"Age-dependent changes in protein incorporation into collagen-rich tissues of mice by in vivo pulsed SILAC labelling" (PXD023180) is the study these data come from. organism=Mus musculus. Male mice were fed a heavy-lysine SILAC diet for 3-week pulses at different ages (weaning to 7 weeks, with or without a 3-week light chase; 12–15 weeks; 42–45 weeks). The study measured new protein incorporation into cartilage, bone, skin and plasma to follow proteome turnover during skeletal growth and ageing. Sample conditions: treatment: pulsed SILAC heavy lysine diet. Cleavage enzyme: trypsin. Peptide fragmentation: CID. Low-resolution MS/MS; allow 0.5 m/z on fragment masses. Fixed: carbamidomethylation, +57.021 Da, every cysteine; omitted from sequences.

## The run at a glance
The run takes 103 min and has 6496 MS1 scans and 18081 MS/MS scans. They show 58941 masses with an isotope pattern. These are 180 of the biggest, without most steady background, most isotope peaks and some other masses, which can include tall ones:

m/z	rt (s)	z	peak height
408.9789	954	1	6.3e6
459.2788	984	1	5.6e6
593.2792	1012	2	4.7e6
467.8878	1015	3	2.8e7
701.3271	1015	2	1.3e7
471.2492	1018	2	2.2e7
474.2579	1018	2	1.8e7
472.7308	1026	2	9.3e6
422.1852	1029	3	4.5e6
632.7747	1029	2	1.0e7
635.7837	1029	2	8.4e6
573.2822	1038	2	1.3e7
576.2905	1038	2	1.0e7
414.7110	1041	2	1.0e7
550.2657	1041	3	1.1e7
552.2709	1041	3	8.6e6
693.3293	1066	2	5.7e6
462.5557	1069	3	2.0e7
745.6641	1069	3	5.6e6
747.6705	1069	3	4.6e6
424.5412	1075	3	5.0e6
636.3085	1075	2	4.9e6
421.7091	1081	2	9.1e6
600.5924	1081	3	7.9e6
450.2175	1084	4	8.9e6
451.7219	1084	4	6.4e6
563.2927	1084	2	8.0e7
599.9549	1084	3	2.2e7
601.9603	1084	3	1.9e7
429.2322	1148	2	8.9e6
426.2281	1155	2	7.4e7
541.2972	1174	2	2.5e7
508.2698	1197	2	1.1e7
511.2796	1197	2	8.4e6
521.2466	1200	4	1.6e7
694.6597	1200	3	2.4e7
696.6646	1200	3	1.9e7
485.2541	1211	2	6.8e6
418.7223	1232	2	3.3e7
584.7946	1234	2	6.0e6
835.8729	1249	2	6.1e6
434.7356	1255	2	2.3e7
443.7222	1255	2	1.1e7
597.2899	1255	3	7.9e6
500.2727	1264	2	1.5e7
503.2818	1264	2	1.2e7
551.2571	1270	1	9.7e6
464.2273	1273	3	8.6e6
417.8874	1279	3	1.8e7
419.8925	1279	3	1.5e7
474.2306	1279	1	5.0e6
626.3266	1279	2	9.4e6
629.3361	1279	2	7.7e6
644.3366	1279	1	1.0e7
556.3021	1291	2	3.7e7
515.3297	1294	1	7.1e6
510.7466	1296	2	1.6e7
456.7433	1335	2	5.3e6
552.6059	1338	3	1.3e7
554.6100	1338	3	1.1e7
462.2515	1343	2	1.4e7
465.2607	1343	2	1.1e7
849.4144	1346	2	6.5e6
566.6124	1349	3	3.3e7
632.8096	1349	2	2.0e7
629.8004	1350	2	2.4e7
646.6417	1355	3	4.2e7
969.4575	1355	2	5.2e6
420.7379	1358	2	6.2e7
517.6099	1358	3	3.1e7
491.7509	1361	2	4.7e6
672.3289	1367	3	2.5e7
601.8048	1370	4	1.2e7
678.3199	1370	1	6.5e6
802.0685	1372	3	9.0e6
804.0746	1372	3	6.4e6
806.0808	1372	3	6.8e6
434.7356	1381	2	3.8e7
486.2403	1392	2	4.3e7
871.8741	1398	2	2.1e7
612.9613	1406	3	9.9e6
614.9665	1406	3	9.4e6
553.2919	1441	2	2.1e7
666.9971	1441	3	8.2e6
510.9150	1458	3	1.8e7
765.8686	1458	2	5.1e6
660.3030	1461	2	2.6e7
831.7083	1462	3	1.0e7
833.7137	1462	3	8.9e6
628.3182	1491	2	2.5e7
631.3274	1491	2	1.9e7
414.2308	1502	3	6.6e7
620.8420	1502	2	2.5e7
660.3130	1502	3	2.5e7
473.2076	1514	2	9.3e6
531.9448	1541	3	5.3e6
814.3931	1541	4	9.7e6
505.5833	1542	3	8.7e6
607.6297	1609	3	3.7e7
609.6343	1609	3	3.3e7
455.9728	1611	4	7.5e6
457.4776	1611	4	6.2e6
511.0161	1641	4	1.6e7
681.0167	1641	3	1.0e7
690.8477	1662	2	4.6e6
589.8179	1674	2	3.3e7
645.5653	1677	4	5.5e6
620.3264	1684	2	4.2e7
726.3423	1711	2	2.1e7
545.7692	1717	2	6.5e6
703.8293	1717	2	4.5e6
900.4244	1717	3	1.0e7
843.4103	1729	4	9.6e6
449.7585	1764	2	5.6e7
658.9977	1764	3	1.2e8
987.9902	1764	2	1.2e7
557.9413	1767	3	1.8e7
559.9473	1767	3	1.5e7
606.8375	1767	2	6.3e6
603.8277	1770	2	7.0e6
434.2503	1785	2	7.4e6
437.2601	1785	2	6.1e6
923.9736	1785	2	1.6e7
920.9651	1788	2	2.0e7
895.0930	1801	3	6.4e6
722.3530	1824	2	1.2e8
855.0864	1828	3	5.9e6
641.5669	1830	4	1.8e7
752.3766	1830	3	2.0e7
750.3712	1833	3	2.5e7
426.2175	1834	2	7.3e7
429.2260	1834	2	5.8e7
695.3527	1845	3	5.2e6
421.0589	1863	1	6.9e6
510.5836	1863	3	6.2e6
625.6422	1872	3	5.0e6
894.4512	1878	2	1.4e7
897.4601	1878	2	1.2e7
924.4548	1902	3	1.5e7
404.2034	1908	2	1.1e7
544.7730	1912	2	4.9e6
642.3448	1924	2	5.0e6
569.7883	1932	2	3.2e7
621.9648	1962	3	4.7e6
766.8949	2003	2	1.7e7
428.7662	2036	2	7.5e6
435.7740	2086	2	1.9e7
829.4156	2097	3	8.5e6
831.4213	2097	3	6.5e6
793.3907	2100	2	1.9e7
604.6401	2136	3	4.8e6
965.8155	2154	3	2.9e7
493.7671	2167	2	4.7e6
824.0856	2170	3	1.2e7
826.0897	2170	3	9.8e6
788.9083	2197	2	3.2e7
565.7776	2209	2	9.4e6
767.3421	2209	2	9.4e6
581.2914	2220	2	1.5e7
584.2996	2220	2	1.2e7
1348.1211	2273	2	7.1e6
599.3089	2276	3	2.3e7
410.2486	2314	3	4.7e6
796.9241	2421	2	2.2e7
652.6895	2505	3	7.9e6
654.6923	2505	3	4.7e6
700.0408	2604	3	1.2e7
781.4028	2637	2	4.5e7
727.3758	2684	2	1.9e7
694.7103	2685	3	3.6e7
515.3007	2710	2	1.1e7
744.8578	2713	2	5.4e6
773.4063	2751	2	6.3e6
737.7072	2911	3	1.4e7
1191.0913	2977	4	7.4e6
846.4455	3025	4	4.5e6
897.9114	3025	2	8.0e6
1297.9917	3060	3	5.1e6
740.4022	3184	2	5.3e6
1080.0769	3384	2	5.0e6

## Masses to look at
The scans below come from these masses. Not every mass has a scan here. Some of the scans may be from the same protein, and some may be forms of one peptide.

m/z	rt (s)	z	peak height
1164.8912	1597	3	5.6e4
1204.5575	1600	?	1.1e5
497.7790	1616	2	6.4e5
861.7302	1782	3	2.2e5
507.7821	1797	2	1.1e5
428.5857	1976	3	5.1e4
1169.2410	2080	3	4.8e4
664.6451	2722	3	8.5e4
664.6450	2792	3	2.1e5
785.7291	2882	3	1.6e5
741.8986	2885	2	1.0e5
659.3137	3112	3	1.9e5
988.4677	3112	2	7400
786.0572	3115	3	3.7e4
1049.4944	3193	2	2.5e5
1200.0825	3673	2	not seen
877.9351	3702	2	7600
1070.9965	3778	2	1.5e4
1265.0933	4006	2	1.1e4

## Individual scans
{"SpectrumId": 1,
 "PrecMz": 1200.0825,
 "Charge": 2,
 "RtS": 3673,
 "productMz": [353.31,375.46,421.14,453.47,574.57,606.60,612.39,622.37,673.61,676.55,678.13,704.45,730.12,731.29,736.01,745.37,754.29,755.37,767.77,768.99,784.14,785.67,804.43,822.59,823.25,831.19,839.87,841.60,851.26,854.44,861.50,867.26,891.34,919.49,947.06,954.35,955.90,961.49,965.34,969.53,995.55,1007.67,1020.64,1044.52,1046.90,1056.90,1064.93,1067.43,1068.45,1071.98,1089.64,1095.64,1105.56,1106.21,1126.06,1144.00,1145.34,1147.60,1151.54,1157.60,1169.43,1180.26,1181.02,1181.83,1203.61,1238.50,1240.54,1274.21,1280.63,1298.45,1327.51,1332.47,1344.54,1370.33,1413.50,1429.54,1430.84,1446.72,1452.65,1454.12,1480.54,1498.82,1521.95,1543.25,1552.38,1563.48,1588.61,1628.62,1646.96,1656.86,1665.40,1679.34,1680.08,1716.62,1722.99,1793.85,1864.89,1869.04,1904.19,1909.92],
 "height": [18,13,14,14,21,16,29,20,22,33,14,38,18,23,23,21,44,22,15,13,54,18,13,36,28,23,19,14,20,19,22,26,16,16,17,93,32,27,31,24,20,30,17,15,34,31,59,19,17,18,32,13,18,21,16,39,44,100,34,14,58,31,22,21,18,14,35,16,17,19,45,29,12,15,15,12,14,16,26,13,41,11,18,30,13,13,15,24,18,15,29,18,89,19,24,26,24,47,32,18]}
ID: AVTGYNDPETGNIISLFQAM(+15.99)NK 75%; other 25%
From: Desmoplakin (Dsp, E9Q557), if the peptide is right
Fragment matches:
  954.35 y8
  1064.93 y19++
  754.29 y6
  676.55 y12++
  1180.26 y10
  1332.47 b13
  867.26 y7
  1452.65 y13
  1793.85 y16
  1628.62 b16-NH3
  755.37 y6 M+1
  839.87 y15++
  1067.43 y9
  1105.56 b11

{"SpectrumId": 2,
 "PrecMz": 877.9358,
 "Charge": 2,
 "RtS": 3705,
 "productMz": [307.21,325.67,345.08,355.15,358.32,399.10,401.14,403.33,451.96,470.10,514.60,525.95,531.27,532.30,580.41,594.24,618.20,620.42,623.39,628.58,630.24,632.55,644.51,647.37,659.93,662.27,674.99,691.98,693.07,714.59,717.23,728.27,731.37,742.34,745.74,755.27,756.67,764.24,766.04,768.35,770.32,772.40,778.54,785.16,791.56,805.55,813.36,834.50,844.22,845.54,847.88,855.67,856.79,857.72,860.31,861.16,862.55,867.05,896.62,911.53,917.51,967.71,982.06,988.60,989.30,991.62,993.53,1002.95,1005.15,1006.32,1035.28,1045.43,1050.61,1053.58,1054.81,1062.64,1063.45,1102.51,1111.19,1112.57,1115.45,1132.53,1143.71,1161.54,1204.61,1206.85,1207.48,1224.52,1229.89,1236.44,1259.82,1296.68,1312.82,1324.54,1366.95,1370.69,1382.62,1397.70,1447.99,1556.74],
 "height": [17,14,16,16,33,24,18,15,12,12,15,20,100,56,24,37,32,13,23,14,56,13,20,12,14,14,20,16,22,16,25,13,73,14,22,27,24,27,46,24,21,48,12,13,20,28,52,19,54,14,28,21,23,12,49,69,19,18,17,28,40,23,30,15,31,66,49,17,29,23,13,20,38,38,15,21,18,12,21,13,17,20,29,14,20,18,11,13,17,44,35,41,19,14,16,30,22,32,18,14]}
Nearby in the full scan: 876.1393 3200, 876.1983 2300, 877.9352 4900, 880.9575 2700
ID: DELTM(+15.99)SAFLTVQLDR 99%
From: Scinderin (Scin, Q60604)
Fragment matches:
  531.27 y4
  731.37 y6
  991.62 y8
  630.24 y5
  844.22 y7
  1296.68 y11
  358.32 b3
  1397.70 y12
  911.53 b8
  764.24 b7
  693.07 b6
  1062.64 y9
  1063.45 y9 M+1
  403.33 y3
  1224.52 b11

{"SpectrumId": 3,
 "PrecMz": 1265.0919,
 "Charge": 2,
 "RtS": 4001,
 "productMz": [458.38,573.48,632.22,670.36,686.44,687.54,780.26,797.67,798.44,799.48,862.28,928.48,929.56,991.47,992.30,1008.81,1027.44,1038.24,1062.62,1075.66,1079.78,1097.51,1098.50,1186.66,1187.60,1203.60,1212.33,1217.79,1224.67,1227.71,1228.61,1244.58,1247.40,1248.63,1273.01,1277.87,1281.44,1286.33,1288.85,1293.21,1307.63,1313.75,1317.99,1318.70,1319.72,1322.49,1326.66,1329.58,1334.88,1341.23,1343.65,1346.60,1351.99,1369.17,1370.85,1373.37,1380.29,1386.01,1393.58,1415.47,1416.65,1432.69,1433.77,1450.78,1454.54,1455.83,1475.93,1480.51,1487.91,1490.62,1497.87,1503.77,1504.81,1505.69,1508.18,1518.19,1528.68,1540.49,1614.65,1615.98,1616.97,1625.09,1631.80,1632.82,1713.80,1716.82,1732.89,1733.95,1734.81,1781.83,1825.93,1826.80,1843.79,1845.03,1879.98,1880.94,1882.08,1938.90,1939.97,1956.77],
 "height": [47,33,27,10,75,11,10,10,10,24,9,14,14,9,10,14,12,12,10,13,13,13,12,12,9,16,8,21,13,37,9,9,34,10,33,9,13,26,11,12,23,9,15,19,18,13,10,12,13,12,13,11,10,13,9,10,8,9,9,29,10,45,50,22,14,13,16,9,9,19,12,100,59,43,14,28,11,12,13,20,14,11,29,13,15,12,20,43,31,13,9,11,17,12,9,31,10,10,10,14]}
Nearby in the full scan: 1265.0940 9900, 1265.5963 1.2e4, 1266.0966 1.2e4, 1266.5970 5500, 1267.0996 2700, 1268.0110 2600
ID: ELDEYFTQANDQM(+15.99)EIIDGLIR 99%
From: Desmoplakin (Dsp, E9Q557)
Fragment matches:
  1503.77 y13
  686.44 y6
  1504.81 y13 M+1
  1433.77 y12 M+1
  458.38 y4
  1432.69 y12
  573.48 y5
  1631.80 y14
  632.22 b5-H2O
  799.48 y7
  1732.89 y15
  1318.70 y11
  1319.72 y11 M+1
  1843.79 b15
  1203.60 y10
  928.48 y8
  1956.77 b16
  1454.54 b12
  1075.66 y9
  1632.82 y14 M+1
  1097.51 b9
  1186.66 y10-NH3
  687.54 y6 M+1
  1939.97 b16-H2O M+1
  1326.66 b11
  1938.90 b16-H2O
  1187.60 y10-NH3 M+1
  1879.98 y16

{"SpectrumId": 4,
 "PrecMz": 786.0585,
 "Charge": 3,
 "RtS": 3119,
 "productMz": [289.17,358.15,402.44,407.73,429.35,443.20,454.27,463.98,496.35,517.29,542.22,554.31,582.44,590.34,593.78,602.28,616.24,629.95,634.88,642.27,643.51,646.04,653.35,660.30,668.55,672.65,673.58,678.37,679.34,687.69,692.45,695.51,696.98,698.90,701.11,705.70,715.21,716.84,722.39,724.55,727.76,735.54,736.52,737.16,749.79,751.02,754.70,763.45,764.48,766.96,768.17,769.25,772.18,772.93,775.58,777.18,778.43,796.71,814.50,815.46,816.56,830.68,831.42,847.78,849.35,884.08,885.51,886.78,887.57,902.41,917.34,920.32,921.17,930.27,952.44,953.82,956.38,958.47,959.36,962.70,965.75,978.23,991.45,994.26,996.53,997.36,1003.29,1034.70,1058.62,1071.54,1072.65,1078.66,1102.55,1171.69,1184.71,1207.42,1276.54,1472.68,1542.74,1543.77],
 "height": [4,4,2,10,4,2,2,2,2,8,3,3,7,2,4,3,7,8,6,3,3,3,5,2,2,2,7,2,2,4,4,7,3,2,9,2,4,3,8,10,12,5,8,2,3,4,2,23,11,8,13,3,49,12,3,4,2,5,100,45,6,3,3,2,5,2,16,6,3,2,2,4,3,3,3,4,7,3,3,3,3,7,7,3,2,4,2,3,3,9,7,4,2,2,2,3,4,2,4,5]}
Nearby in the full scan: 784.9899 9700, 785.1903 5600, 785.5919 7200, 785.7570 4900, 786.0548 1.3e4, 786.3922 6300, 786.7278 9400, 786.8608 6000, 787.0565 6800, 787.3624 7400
ID: CQLGDRLN(+0.98)VEVDAAPTVDLNR 70%; CQ(+0.98)LGDRLNVEVDAAPTVDLNR 25%
From: Keratin, type I cuticular Ha3-II (Krt33b, Q61897) (or a close relative)
Fragment matches, assuming the first:
  814.50 y7
  772.18 b14++
  815.46 y7 M+1
  885.51 y8
  727.76 b13-H2O++ or b13-NH3++
  407.73 y7++
  701.11 b12++
  1071.54 y10
  517.29 y4
  1072.65 y10 M+1
  1542.74 b14
  593.78 b10++
  958.47 b8

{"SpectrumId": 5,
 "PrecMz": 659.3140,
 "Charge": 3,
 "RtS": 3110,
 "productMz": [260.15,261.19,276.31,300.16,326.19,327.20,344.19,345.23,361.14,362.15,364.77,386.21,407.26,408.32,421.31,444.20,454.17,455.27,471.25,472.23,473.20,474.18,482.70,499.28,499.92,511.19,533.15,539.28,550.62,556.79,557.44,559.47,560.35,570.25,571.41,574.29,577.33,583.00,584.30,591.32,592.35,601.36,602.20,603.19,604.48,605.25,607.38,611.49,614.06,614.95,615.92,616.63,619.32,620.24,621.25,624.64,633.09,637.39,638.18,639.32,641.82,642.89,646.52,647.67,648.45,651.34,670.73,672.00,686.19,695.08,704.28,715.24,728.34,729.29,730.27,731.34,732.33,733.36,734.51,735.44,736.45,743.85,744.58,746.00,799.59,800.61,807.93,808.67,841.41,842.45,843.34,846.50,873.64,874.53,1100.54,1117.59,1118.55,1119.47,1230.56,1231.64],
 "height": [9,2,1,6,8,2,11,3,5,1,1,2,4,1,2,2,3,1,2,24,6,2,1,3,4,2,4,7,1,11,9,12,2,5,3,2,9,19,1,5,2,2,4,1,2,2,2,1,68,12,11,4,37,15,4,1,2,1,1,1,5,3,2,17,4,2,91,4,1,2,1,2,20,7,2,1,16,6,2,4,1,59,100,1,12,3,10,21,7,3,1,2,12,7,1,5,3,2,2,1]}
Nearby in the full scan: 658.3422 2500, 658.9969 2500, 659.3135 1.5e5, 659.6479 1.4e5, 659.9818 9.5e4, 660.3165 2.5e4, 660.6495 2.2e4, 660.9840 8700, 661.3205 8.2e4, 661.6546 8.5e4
ID: ETMQFLNDRLASYMEK 99%
From: Keratin, type I cuticular Ha3-II (Krt33b, Q61897) (or a close relative)
Fragment matches:
  670.73 y11++
  614.06 y10++
  743.85 y12++
  619.32 b5-H2O
  472.23 b4-H2O
  728.34 y6
  583.00 y14+++
  732.33 b6-H2O
  559.47 b9-H2O++
  873.64 y14++
  344.19 b3-H2O
  556.79 y9++
  807.93 y13++
  841.41 y7
  729.29 y6 M+1
  1117.59 b9-H2O
  570.25 y4
  407.26 y3
  1118.55 b9-H2O M+1
  842.45 y7 M+1
  499.28 y8++
  408.32 y3 M+1

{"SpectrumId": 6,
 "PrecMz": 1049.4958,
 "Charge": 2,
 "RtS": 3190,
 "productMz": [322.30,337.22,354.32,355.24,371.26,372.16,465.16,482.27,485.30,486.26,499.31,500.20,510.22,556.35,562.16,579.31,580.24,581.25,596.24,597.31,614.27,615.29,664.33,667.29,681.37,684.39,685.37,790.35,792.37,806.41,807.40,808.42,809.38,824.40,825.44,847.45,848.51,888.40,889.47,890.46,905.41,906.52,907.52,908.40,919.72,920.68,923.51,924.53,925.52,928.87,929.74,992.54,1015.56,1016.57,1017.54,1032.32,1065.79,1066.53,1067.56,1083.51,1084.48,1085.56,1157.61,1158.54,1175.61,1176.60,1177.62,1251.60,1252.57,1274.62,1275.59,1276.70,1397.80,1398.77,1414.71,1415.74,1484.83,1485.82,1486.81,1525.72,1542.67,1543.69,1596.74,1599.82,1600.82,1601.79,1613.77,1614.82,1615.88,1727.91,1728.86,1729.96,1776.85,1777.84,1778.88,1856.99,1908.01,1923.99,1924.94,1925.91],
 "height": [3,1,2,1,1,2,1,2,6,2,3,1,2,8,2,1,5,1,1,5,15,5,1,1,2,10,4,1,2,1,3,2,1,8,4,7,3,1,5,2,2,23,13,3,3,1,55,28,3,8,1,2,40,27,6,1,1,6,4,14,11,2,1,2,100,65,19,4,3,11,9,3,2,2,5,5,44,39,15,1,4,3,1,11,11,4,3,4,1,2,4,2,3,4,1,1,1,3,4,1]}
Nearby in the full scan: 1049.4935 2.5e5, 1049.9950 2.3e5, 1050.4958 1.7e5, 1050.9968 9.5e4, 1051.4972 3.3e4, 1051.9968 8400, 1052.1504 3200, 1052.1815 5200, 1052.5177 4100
ID: NQQQDPLVCPAYQAYFR 99%
From: Keratin, type I cuticular Ha3-II (Krt33b, Q61897) (or a close relative)
Fragment matches:
  1175.61 y9
  1176.60 y9 M+1
  923.51 b8
  1484.83 y12
  1015.56 y8
  1485.82 y12 M+1
  924.53 b8 M+1
  1016.57 y8 M+1
  906.52 b8-NH3
  614.27 b5
  1083.51 b9
  907.52 b8-NH3 M+1
  1084.48 b9 M+1
  1600.82 y13 M+1
  1599.82 y13
  1274.62 y10
  684.39 y5
  1275.59 y10 M+1
  824.40 b7
  556.35 y4
  847.45 y6
  1066.53 b9-NH3
  485.30 y3
  1414.71 b12
  597.31 b5-NH3
  615.29 b5 M+1
  1415.74 b12 M+1
  1067.56 b9-NH3 M+1
  685.37 y5 M+1
  825.44 b7 M+1
  1542.67 b13
  1924.94 b16 M+1
  1251.60 b11
  1777.84 b15 M+1
  1543.69 b13 M+1
  807.40 b7-NH3
  1923.99 b16
  499.31 b4
  848.51 y6 M+1
  1613.77 b14
  1776.85 b15
  1252.57 b11 M+1
  322.30 y2
  354.32 b3-NH3
  1727.91 y14
  482.27 b4-NH3
  992.54 y16++
  486.26 y3 M+1
  808.42 b7-NH3 M+1
  500.20 b4 M+1

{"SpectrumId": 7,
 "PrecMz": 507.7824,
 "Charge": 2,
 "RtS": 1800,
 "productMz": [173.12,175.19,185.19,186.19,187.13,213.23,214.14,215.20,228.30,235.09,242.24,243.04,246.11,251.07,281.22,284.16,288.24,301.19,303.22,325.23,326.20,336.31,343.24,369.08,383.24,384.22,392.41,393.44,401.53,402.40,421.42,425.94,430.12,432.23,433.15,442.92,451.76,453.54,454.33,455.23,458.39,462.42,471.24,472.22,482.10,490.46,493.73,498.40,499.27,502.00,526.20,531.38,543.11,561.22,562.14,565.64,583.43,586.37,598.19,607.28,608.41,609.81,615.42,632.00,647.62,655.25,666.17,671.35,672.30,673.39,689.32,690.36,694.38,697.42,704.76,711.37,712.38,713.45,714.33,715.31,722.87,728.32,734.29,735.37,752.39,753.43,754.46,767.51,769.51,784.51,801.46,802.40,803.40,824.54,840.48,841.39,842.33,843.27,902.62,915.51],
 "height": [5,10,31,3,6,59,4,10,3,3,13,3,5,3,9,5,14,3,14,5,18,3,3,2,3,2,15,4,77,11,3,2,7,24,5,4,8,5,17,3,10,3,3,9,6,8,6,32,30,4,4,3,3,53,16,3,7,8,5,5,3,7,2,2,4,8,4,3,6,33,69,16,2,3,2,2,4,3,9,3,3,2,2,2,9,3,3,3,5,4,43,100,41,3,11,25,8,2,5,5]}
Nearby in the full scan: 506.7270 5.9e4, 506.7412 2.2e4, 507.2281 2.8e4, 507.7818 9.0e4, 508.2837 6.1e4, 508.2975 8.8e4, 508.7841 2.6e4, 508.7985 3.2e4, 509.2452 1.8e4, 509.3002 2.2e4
ID: VLLQEEGAR 99%
From: Desmoplakin (Dsp, E9Q557)
Fragment matches:
  802.40 y7
  401.53 y7++
  689.32 y6
  213.23 b2
  561.22 y5
  803.40 y7 M+1
  498.40 parent-H2O++
  185.19 a2
  432.23 y4
  326.20 b3
  454.33 b4
  690.36 y6 M+1
  562.14 y5 M+1
  303.22 y3
  840.48 b8
  458.39 y8++
  175.19 y1
  752.39 b7-NH3
  281.22 y5++
  583.43 b5
  672.30 y6-NH3
  769.51 b7
  433.15 y4 M+1
  246.11 y2
  915.51 y8
  712.38 b6
  784.51 y7-H2O
  671.35 y6-H2O
  753.43 b7-NH3 M+1
  455.23 b4 M+1
  713.45 b6 M+1
  694.38 b6-H2O

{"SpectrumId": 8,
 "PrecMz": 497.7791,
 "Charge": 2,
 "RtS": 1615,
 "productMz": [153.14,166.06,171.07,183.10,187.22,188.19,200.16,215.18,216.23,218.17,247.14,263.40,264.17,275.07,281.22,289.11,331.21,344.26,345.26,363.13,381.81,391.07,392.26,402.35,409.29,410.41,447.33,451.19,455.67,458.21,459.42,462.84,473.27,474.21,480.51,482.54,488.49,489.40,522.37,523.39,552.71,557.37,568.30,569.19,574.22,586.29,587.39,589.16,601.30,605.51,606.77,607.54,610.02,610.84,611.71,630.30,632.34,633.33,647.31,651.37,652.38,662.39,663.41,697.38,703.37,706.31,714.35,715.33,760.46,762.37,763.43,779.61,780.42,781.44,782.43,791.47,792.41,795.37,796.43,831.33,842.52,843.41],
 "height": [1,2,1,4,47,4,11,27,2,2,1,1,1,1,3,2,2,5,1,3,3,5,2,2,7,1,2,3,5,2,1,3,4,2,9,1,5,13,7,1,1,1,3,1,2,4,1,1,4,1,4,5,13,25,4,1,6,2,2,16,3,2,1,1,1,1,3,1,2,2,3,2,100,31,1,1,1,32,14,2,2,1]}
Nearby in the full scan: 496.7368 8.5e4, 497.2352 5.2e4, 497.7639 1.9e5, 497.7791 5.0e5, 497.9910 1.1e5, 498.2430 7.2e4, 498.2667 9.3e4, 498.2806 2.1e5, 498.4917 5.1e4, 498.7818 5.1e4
ID: TIEELQQK(+6.02) 99%
From: Keratin, type I cuticular Ha3-II (Krt33b, Q61897) (or a close relative)
Fragment matches:
  780.42 y6
  187.22 a2
  781.44 y6 M+1
  215.18 b2
  651.37 y5
  522.37 y4
  409.29 y3
  344.26 b3
  586.29 b5
  473.27 b4
  652.38 y5 M+1
  281.22 y2
  568.30 b5-H2O
  763.43 y6-NH3
  714.35 b6
  447.33 y7++
  842.52 b7
  410.41 y3 M+1
  843.41 b7 M+1
  715.33 b6 M+1
  523.39 y4 M+1
  587.39 b5 M+1
  569.19 b5-H2O M+1

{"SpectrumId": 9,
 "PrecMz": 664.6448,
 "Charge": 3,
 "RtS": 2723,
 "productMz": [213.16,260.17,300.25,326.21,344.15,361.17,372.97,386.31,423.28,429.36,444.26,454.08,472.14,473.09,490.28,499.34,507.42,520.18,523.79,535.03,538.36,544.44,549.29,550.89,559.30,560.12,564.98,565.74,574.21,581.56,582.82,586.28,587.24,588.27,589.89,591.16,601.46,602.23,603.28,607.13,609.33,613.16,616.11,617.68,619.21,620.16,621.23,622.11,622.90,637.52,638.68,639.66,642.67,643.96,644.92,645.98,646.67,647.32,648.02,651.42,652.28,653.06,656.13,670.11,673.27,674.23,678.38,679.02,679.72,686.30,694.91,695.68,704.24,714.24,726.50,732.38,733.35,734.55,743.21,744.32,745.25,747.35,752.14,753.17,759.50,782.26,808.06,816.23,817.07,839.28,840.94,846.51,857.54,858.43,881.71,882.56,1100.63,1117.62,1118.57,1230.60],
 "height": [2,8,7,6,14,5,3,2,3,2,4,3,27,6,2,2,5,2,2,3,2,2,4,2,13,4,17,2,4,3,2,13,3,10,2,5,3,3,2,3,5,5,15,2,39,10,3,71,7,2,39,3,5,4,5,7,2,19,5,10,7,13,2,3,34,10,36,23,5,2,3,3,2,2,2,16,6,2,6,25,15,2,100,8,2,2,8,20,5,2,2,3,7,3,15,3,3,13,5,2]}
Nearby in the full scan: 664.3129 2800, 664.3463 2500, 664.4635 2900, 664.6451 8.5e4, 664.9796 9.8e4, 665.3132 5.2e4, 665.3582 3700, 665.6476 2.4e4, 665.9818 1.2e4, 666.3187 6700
Against scan 5, this peptide measures about 15.99 Da heavier. Moved by the same mass, divided by the ion's charge: that scan's y3 to 423.28, y4 to 586.28, y6 to 744.32, y7 to 857.54, y8++ to 507.42.
ID: ETMQFLNDRLASYM(+15.99)EK 99%
From: Keratin, type I cuticular Ha3-II (Krt33b, Q61897) (or a close relative)
Fragment matches:
  752.14 y12++
  622.11 y10++
  619.21 b5-H2O
  678.38 y11++
  673.27 y5
  472.14 b4-H2O
  744.32 y6
  816.23 y13++
  564.98 y9++
  732.38 b6-H2O
  881.71 y14++
  745.25 y6 M+1
  344.15 b3-H2O
  559.30 b9-H2O++
  1117.62 b9-H2O
  586.28 y4
  588.27 y14+++
  674.23 y5 M+1
  620.16 b5-H2O M+1
  651.42 b11-H2O++
  857.54 y7
  1118.57 b9-H2O M+1
  507.42 y8++
  423.28 y3
  858.43 y7 M+1
  587.24 y4 M+1

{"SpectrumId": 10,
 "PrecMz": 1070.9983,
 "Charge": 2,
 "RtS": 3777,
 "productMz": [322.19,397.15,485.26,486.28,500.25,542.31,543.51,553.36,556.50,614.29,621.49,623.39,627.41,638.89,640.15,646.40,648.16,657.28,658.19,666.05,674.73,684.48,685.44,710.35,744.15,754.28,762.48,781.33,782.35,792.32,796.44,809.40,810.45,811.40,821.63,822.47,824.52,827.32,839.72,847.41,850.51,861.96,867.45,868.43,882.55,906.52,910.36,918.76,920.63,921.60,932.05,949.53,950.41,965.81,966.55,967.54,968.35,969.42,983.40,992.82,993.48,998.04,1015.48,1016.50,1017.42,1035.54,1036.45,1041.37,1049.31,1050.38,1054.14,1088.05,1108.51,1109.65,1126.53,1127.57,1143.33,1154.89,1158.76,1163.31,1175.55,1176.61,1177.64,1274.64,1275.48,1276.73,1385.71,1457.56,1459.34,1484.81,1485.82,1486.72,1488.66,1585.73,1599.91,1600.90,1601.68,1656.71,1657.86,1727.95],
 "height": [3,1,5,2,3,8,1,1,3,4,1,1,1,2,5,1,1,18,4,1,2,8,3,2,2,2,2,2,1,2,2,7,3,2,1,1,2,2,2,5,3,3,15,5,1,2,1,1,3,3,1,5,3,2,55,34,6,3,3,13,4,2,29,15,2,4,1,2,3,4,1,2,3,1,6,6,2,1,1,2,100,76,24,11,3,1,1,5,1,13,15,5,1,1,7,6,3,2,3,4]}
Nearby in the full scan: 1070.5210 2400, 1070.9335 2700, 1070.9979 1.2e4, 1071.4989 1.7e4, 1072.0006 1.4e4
Compared with scan 6, the neutral mass is about 43.01 Da heavier. Shared peaks include scan 6's y6, y8, y9, y10, y12, y13, y14 and y16++. Moved by the same mass: that scan's b4 to 542.31, b5 to 657.28, b7 to 867.45, b8 to 966.55, b9 to 1126.53.
ID: (+43.01)-NQQQDPLVCPAYQAYFR 85%; other 15%
From: Keratin, type I cuticular Ha3-II (Krt33b, Q61897) (or a close relative)
Fragment matches:
  1175.55 y9
  1176.61 y9 M+1
  966.55 b8
  967.54 b8 M+1
  1015.48 y8
  657.28 b5
  1016.50 y8 M+1
  867.45 b7
  1484.81 y12
  992.82 y16++
  1274.64 y10
  684.48 y5
  542.31 b4
  1599.91 y13
  1126.53 b9
  1600.90 y13 M+1
  868.43 b7 M+1
  847.41 y6
  485.26 y3
  949.53 b8-NH3
  640.15 b5-NH3
  1457.56 b12
  658.19 b5 M+1
  1727.95 y14
  1275.48 y10 M+1
  850.51 b7-NH3
  1108.51 b9-H2O
  950.41 b8-NH3 M+1
  322.19 y2
  685.44 y5 M+1
  1656.71 b14
  486.28 y3 M+1
  1585.73 b13
  543.51 b4 M+1
  1109.65 b9-H2O M+1

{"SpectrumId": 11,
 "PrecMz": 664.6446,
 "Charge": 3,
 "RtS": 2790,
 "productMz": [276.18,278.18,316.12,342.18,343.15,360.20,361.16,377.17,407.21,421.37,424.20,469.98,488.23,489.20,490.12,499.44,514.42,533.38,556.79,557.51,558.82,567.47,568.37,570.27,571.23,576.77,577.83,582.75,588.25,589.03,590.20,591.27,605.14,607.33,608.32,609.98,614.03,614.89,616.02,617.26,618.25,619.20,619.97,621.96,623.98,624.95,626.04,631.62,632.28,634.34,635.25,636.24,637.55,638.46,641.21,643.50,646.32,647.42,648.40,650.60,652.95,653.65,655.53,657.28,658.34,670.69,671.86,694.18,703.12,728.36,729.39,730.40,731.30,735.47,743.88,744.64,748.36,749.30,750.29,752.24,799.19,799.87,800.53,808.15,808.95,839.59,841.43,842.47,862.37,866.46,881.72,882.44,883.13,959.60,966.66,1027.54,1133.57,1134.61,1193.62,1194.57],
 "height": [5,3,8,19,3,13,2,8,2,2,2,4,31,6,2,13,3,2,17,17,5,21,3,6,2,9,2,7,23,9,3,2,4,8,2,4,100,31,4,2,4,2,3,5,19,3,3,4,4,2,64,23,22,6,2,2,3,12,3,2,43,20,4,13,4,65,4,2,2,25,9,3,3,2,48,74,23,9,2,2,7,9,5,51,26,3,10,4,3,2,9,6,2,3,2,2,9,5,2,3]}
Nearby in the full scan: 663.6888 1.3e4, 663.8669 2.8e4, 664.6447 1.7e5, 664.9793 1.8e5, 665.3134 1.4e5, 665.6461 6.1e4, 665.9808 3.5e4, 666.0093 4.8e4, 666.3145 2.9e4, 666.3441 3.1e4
Relative to scan 5, this peptide measures about 15.99 Da heavier. The peaks in common include scan 5's y6, y7, y8++, y9++, y10++, y11++, y12++ and y13++. Moved by the same mass, divided by the ion's charge: scan 5's y14++ to 881.72, y14+++ to 588.25.
ID: ETM(+15.99)QFLNDRLASYMEK 99%
From: Keratin, type I cuticular Ha3-II (Krt33b, Q61897) (or a close relative)
Fragment matches:
  614.03 y10++
  670.69 y11++
  635.25 b5-H2O
  808.15 y13++
  743.88 y12++
  488.23 b4-H2O
  728.36 y6
  748.36 b6-H2O
  588.25 y14+++
  567.47 b9-H2O++
  623.98 b10-H2O++
  556.79 y9++
  360.20 b3-H2O
  657.28 y5
  499.44 y8++
  841.43 y7
  881.72 y14++
  729.39 y6 M+1
  1133.57 b9-H2O
  749.30 b6-H2O M+1
  570.27 y4
  276.18 y2
  1134.61 b9-H2O M+1
  842.47 y7 M+1
  658.34 y5 M+1
  862.37 b7-H2O
  407.21 y3
  571.23 y4 M+1
  361.16 b3-H2O M+1

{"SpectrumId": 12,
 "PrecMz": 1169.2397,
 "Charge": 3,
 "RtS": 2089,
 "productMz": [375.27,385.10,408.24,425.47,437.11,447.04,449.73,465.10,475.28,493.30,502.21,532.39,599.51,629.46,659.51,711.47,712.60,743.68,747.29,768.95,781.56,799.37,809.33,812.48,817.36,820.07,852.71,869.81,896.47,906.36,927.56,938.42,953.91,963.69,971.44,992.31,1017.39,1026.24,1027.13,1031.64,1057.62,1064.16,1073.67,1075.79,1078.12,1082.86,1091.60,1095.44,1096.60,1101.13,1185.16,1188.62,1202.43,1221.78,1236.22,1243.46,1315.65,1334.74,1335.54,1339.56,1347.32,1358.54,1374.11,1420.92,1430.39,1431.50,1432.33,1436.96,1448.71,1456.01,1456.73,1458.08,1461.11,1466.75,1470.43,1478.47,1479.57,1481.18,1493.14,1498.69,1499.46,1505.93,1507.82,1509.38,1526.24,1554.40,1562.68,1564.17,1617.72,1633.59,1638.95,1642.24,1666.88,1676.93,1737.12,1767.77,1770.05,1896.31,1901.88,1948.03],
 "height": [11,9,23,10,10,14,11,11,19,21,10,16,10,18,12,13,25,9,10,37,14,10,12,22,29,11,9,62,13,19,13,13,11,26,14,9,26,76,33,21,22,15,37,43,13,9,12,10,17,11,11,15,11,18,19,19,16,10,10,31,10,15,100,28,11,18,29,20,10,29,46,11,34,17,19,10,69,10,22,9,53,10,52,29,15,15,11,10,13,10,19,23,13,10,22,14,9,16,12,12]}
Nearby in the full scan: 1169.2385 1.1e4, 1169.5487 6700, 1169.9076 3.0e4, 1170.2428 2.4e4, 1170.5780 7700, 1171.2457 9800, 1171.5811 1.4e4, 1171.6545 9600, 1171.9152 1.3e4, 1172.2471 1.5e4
ID: none found

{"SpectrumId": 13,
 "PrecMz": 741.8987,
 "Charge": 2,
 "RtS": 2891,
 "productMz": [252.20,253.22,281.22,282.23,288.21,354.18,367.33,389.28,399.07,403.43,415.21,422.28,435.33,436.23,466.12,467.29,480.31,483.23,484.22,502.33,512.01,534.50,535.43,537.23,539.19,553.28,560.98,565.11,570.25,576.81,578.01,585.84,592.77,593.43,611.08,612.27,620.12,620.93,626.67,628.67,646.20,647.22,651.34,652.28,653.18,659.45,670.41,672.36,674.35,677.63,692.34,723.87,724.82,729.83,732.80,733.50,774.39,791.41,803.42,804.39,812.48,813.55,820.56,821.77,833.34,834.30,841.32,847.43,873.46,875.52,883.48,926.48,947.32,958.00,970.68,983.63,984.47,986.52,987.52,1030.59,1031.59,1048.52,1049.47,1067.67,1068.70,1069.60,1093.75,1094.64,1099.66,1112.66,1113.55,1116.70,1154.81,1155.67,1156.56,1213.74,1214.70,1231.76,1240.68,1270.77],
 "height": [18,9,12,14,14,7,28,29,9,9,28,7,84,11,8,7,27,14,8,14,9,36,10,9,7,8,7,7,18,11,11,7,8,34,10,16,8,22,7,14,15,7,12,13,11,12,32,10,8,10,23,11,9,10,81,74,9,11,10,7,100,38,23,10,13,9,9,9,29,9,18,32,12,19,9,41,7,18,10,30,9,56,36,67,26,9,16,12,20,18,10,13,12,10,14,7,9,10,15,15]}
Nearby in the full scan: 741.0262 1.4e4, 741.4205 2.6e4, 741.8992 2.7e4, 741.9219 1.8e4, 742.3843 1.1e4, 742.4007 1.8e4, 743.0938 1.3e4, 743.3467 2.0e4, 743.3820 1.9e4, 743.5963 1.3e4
ID: QNQEYQVLLDVK(+6.02) 99%
From: Keratin, type I cuticular Ha3-II (Krt33b, Q61897) (or a close relative)
Fragment matches:
  732.80 parent-H2O++
  983.63 y8
  593.43 y5
  367.33 y3
  480.31 y4
  820.56 y7
  620.93 y10++
  1112.66 y9
  986.52 b8-NH3
  252.20 y2
  646.20 b5-NH3
  1240.68 y10
  483.23 b4-NH3
  1116.70 b9
  791.41 b6
  1231.76 b10
  1113.55 y9 M+1
  987.52 b8-NH3 M+1
  774.39 b6-NH3
  674.35 y6-H2O
  1213.74 b10-H2O
  354.18 b3-NH3
  984.47 y8 M+1
  647.22 b5-NH3 M+1

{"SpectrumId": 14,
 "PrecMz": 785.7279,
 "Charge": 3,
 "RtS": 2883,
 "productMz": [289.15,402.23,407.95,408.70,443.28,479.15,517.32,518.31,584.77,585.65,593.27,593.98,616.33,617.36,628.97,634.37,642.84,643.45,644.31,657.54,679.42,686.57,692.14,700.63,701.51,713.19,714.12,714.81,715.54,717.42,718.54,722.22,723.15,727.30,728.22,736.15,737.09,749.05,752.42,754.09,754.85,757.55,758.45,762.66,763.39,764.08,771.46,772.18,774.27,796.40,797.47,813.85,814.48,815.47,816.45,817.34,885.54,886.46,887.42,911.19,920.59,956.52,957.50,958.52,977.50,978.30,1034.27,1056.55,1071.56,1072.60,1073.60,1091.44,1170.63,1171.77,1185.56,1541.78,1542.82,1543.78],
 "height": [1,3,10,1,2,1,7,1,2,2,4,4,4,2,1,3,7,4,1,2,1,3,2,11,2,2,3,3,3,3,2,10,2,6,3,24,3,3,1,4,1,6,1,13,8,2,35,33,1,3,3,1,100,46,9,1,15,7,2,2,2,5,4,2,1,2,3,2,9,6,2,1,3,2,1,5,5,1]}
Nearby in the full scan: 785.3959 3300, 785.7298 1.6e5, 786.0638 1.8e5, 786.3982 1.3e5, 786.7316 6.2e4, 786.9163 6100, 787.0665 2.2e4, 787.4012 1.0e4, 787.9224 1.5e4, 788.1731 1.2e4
ID: CQLGDRLNVEVDAAPTVDLNR 99%
From: Keratin, type I cuticular Ha3-II (Krt33b, Q61897) (or a close relative)
Fragment matches:
  814.48 y7
  815.47 y7 M+1
  771.46 b14++
  736.15 b13++
  885.54 y8
  762.66 b14-H2O++
  700.63 b12++
  407.95 y7++
  1071.56 y10
  517.32 y4
  886.46 y8 M+1
  642.84 b11++
  1072.60 y10 M+1
  1541.78 b14
  956.52 y9
  1542.82 b14 M+1
  593.27 b10++
  957.50 b8
  616.33 y5
  717.42 y6
  796.40 y7-H2O
  1170.63 y11
  1056.55 b9
  443.28 y8++
  958.52 b8 M+1
  617.36 y5 M+1
  1171.77 y11 M+1
  518.31 y4 M+1
  1185.56 b10

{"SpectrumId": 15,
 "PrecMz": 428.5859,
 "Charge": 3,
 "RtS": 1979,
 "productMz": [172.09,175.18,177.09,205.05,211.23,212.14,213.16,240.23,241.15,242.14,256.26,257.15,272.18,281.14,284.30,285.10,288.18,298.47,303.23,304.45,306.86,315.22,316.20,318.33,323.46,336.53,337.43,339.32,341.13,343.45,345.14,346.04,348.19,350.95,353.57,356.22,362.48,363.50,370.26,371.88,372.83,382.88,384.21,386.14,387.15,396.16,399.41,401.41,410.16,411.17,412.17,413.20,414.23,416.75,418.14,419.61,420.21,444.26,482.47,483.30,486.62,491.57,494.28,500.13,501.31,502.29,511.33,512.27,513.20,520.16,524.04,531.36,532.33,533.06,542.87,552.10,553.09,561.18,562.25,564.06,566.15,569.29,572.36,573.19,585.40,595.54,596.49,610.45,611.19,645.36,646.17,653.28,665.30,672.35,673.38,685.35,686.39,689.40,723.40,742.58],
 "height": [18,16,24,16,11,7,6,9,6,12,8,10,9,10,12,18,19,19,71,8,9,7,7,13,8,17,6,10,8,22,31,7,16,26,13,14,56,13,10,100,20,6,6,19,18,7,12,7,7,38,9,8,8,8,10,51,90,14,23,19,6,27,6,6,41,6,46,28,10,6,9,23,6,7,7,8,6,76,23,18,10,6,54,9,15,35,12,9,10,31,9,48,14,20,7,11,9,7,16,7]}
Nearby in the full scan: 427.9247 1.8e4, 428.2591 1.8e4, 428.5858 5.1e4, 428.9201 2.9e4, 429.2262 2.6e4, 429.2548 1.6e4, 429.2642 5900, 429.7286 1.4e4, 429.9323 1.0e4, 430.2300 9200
Compared with scan 7, this peptide measures about 269.19 Da heavier. Shared peaks include that scan's y1, y3, y5, y5++ and y6. Shifted by that mass: that scan's b3 to 595.54 (b5 here).
ID: LRVLLQEEGAR 99%
From: Desmoplakin (Dsp, E9Q557)
Fragment matches:
  561.18 y5
  303.23 y3
  362.48 b6++
  595.54 b5
  345.14 y6++
  491.57 b8++
  562.25 y5 M+1
  482.47 b4 or b8-H2O++
  298.47 b5++
  175.18 y1
  596.49 b5 M+1
  281.14 y5++
  689.40 y6

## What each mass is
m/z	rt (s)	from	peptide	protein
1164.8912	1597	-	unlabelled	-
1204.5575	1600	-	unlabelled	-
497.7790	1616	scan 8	TIEELQQK(+6.02)	Krt33b (or a close relative)
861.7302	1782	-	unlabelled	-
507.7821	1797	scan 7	VLLQEEGAR	Dsp
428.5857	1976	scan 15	LRVLLQEEGAR	Dsp
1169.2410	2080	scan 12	unlabelled	-
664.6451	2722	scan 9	ETMQFLNDRLASYM(+15.99)EK	Krt33b (or a close relative)
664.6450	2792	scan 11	ETM(+15.99)QFLNDRLASYMEK	Krt33b (or a close relative)
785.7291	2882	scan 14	CQLGDRLNVEVDAAPTVDLNR	Krt33b (or a close relative)
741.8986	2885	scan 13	QNQEYQVLLDVK(+6.02)	Krt33b (or a close relative)
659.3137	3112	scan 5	ETMQFLNDRLASYMEK	Krt33b (or a close relative)
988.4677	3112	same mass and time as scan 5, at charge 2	ETMQFLNDRLASYMEK	Krt33b (or a close relative)
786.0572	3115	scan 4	CQLGDRLN(+0.98)VEVDAAPTVDLNR (site uncertain)	Krt33b (or a close relative)
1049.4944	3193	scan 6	NQQQDPLVCPAYQAYFR	Krt33b (or a close relative)
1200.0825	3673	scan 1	AVTGYNDPETGNIISLFQAM(+15.99)NK (uncertain)	Dsp, if the peptide is right
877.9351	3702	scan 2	DELTM(+15.99)SAFLTVQLDR	Scin
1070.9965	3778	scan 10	(+43.01)-NQQQDPLVCPAYQAYFR	Krt33b (or a close relative)
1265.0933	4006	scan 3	ELDEYFTQANDQM(+15.99)EIIDGLIR	Dsp

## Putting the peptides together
- Scans 3, 7 and 15: 3 peptides of Desmoplakin (Dsp, E9Q557). These scans cover residues 118-138 and 1186-1196 of its 2883 residues. Scan 1 may belong here too.
- Scans 4, 5, 6, 8, 9, 10, 11, 13 and 14: 5 peptides of Keratin, type I cuticular Ha3-II (Krt33b, Q61897). These scans cover residues 58-73, 92-116, 203-223 and 335-346 of its 404 residues. Each could also come from a close relative.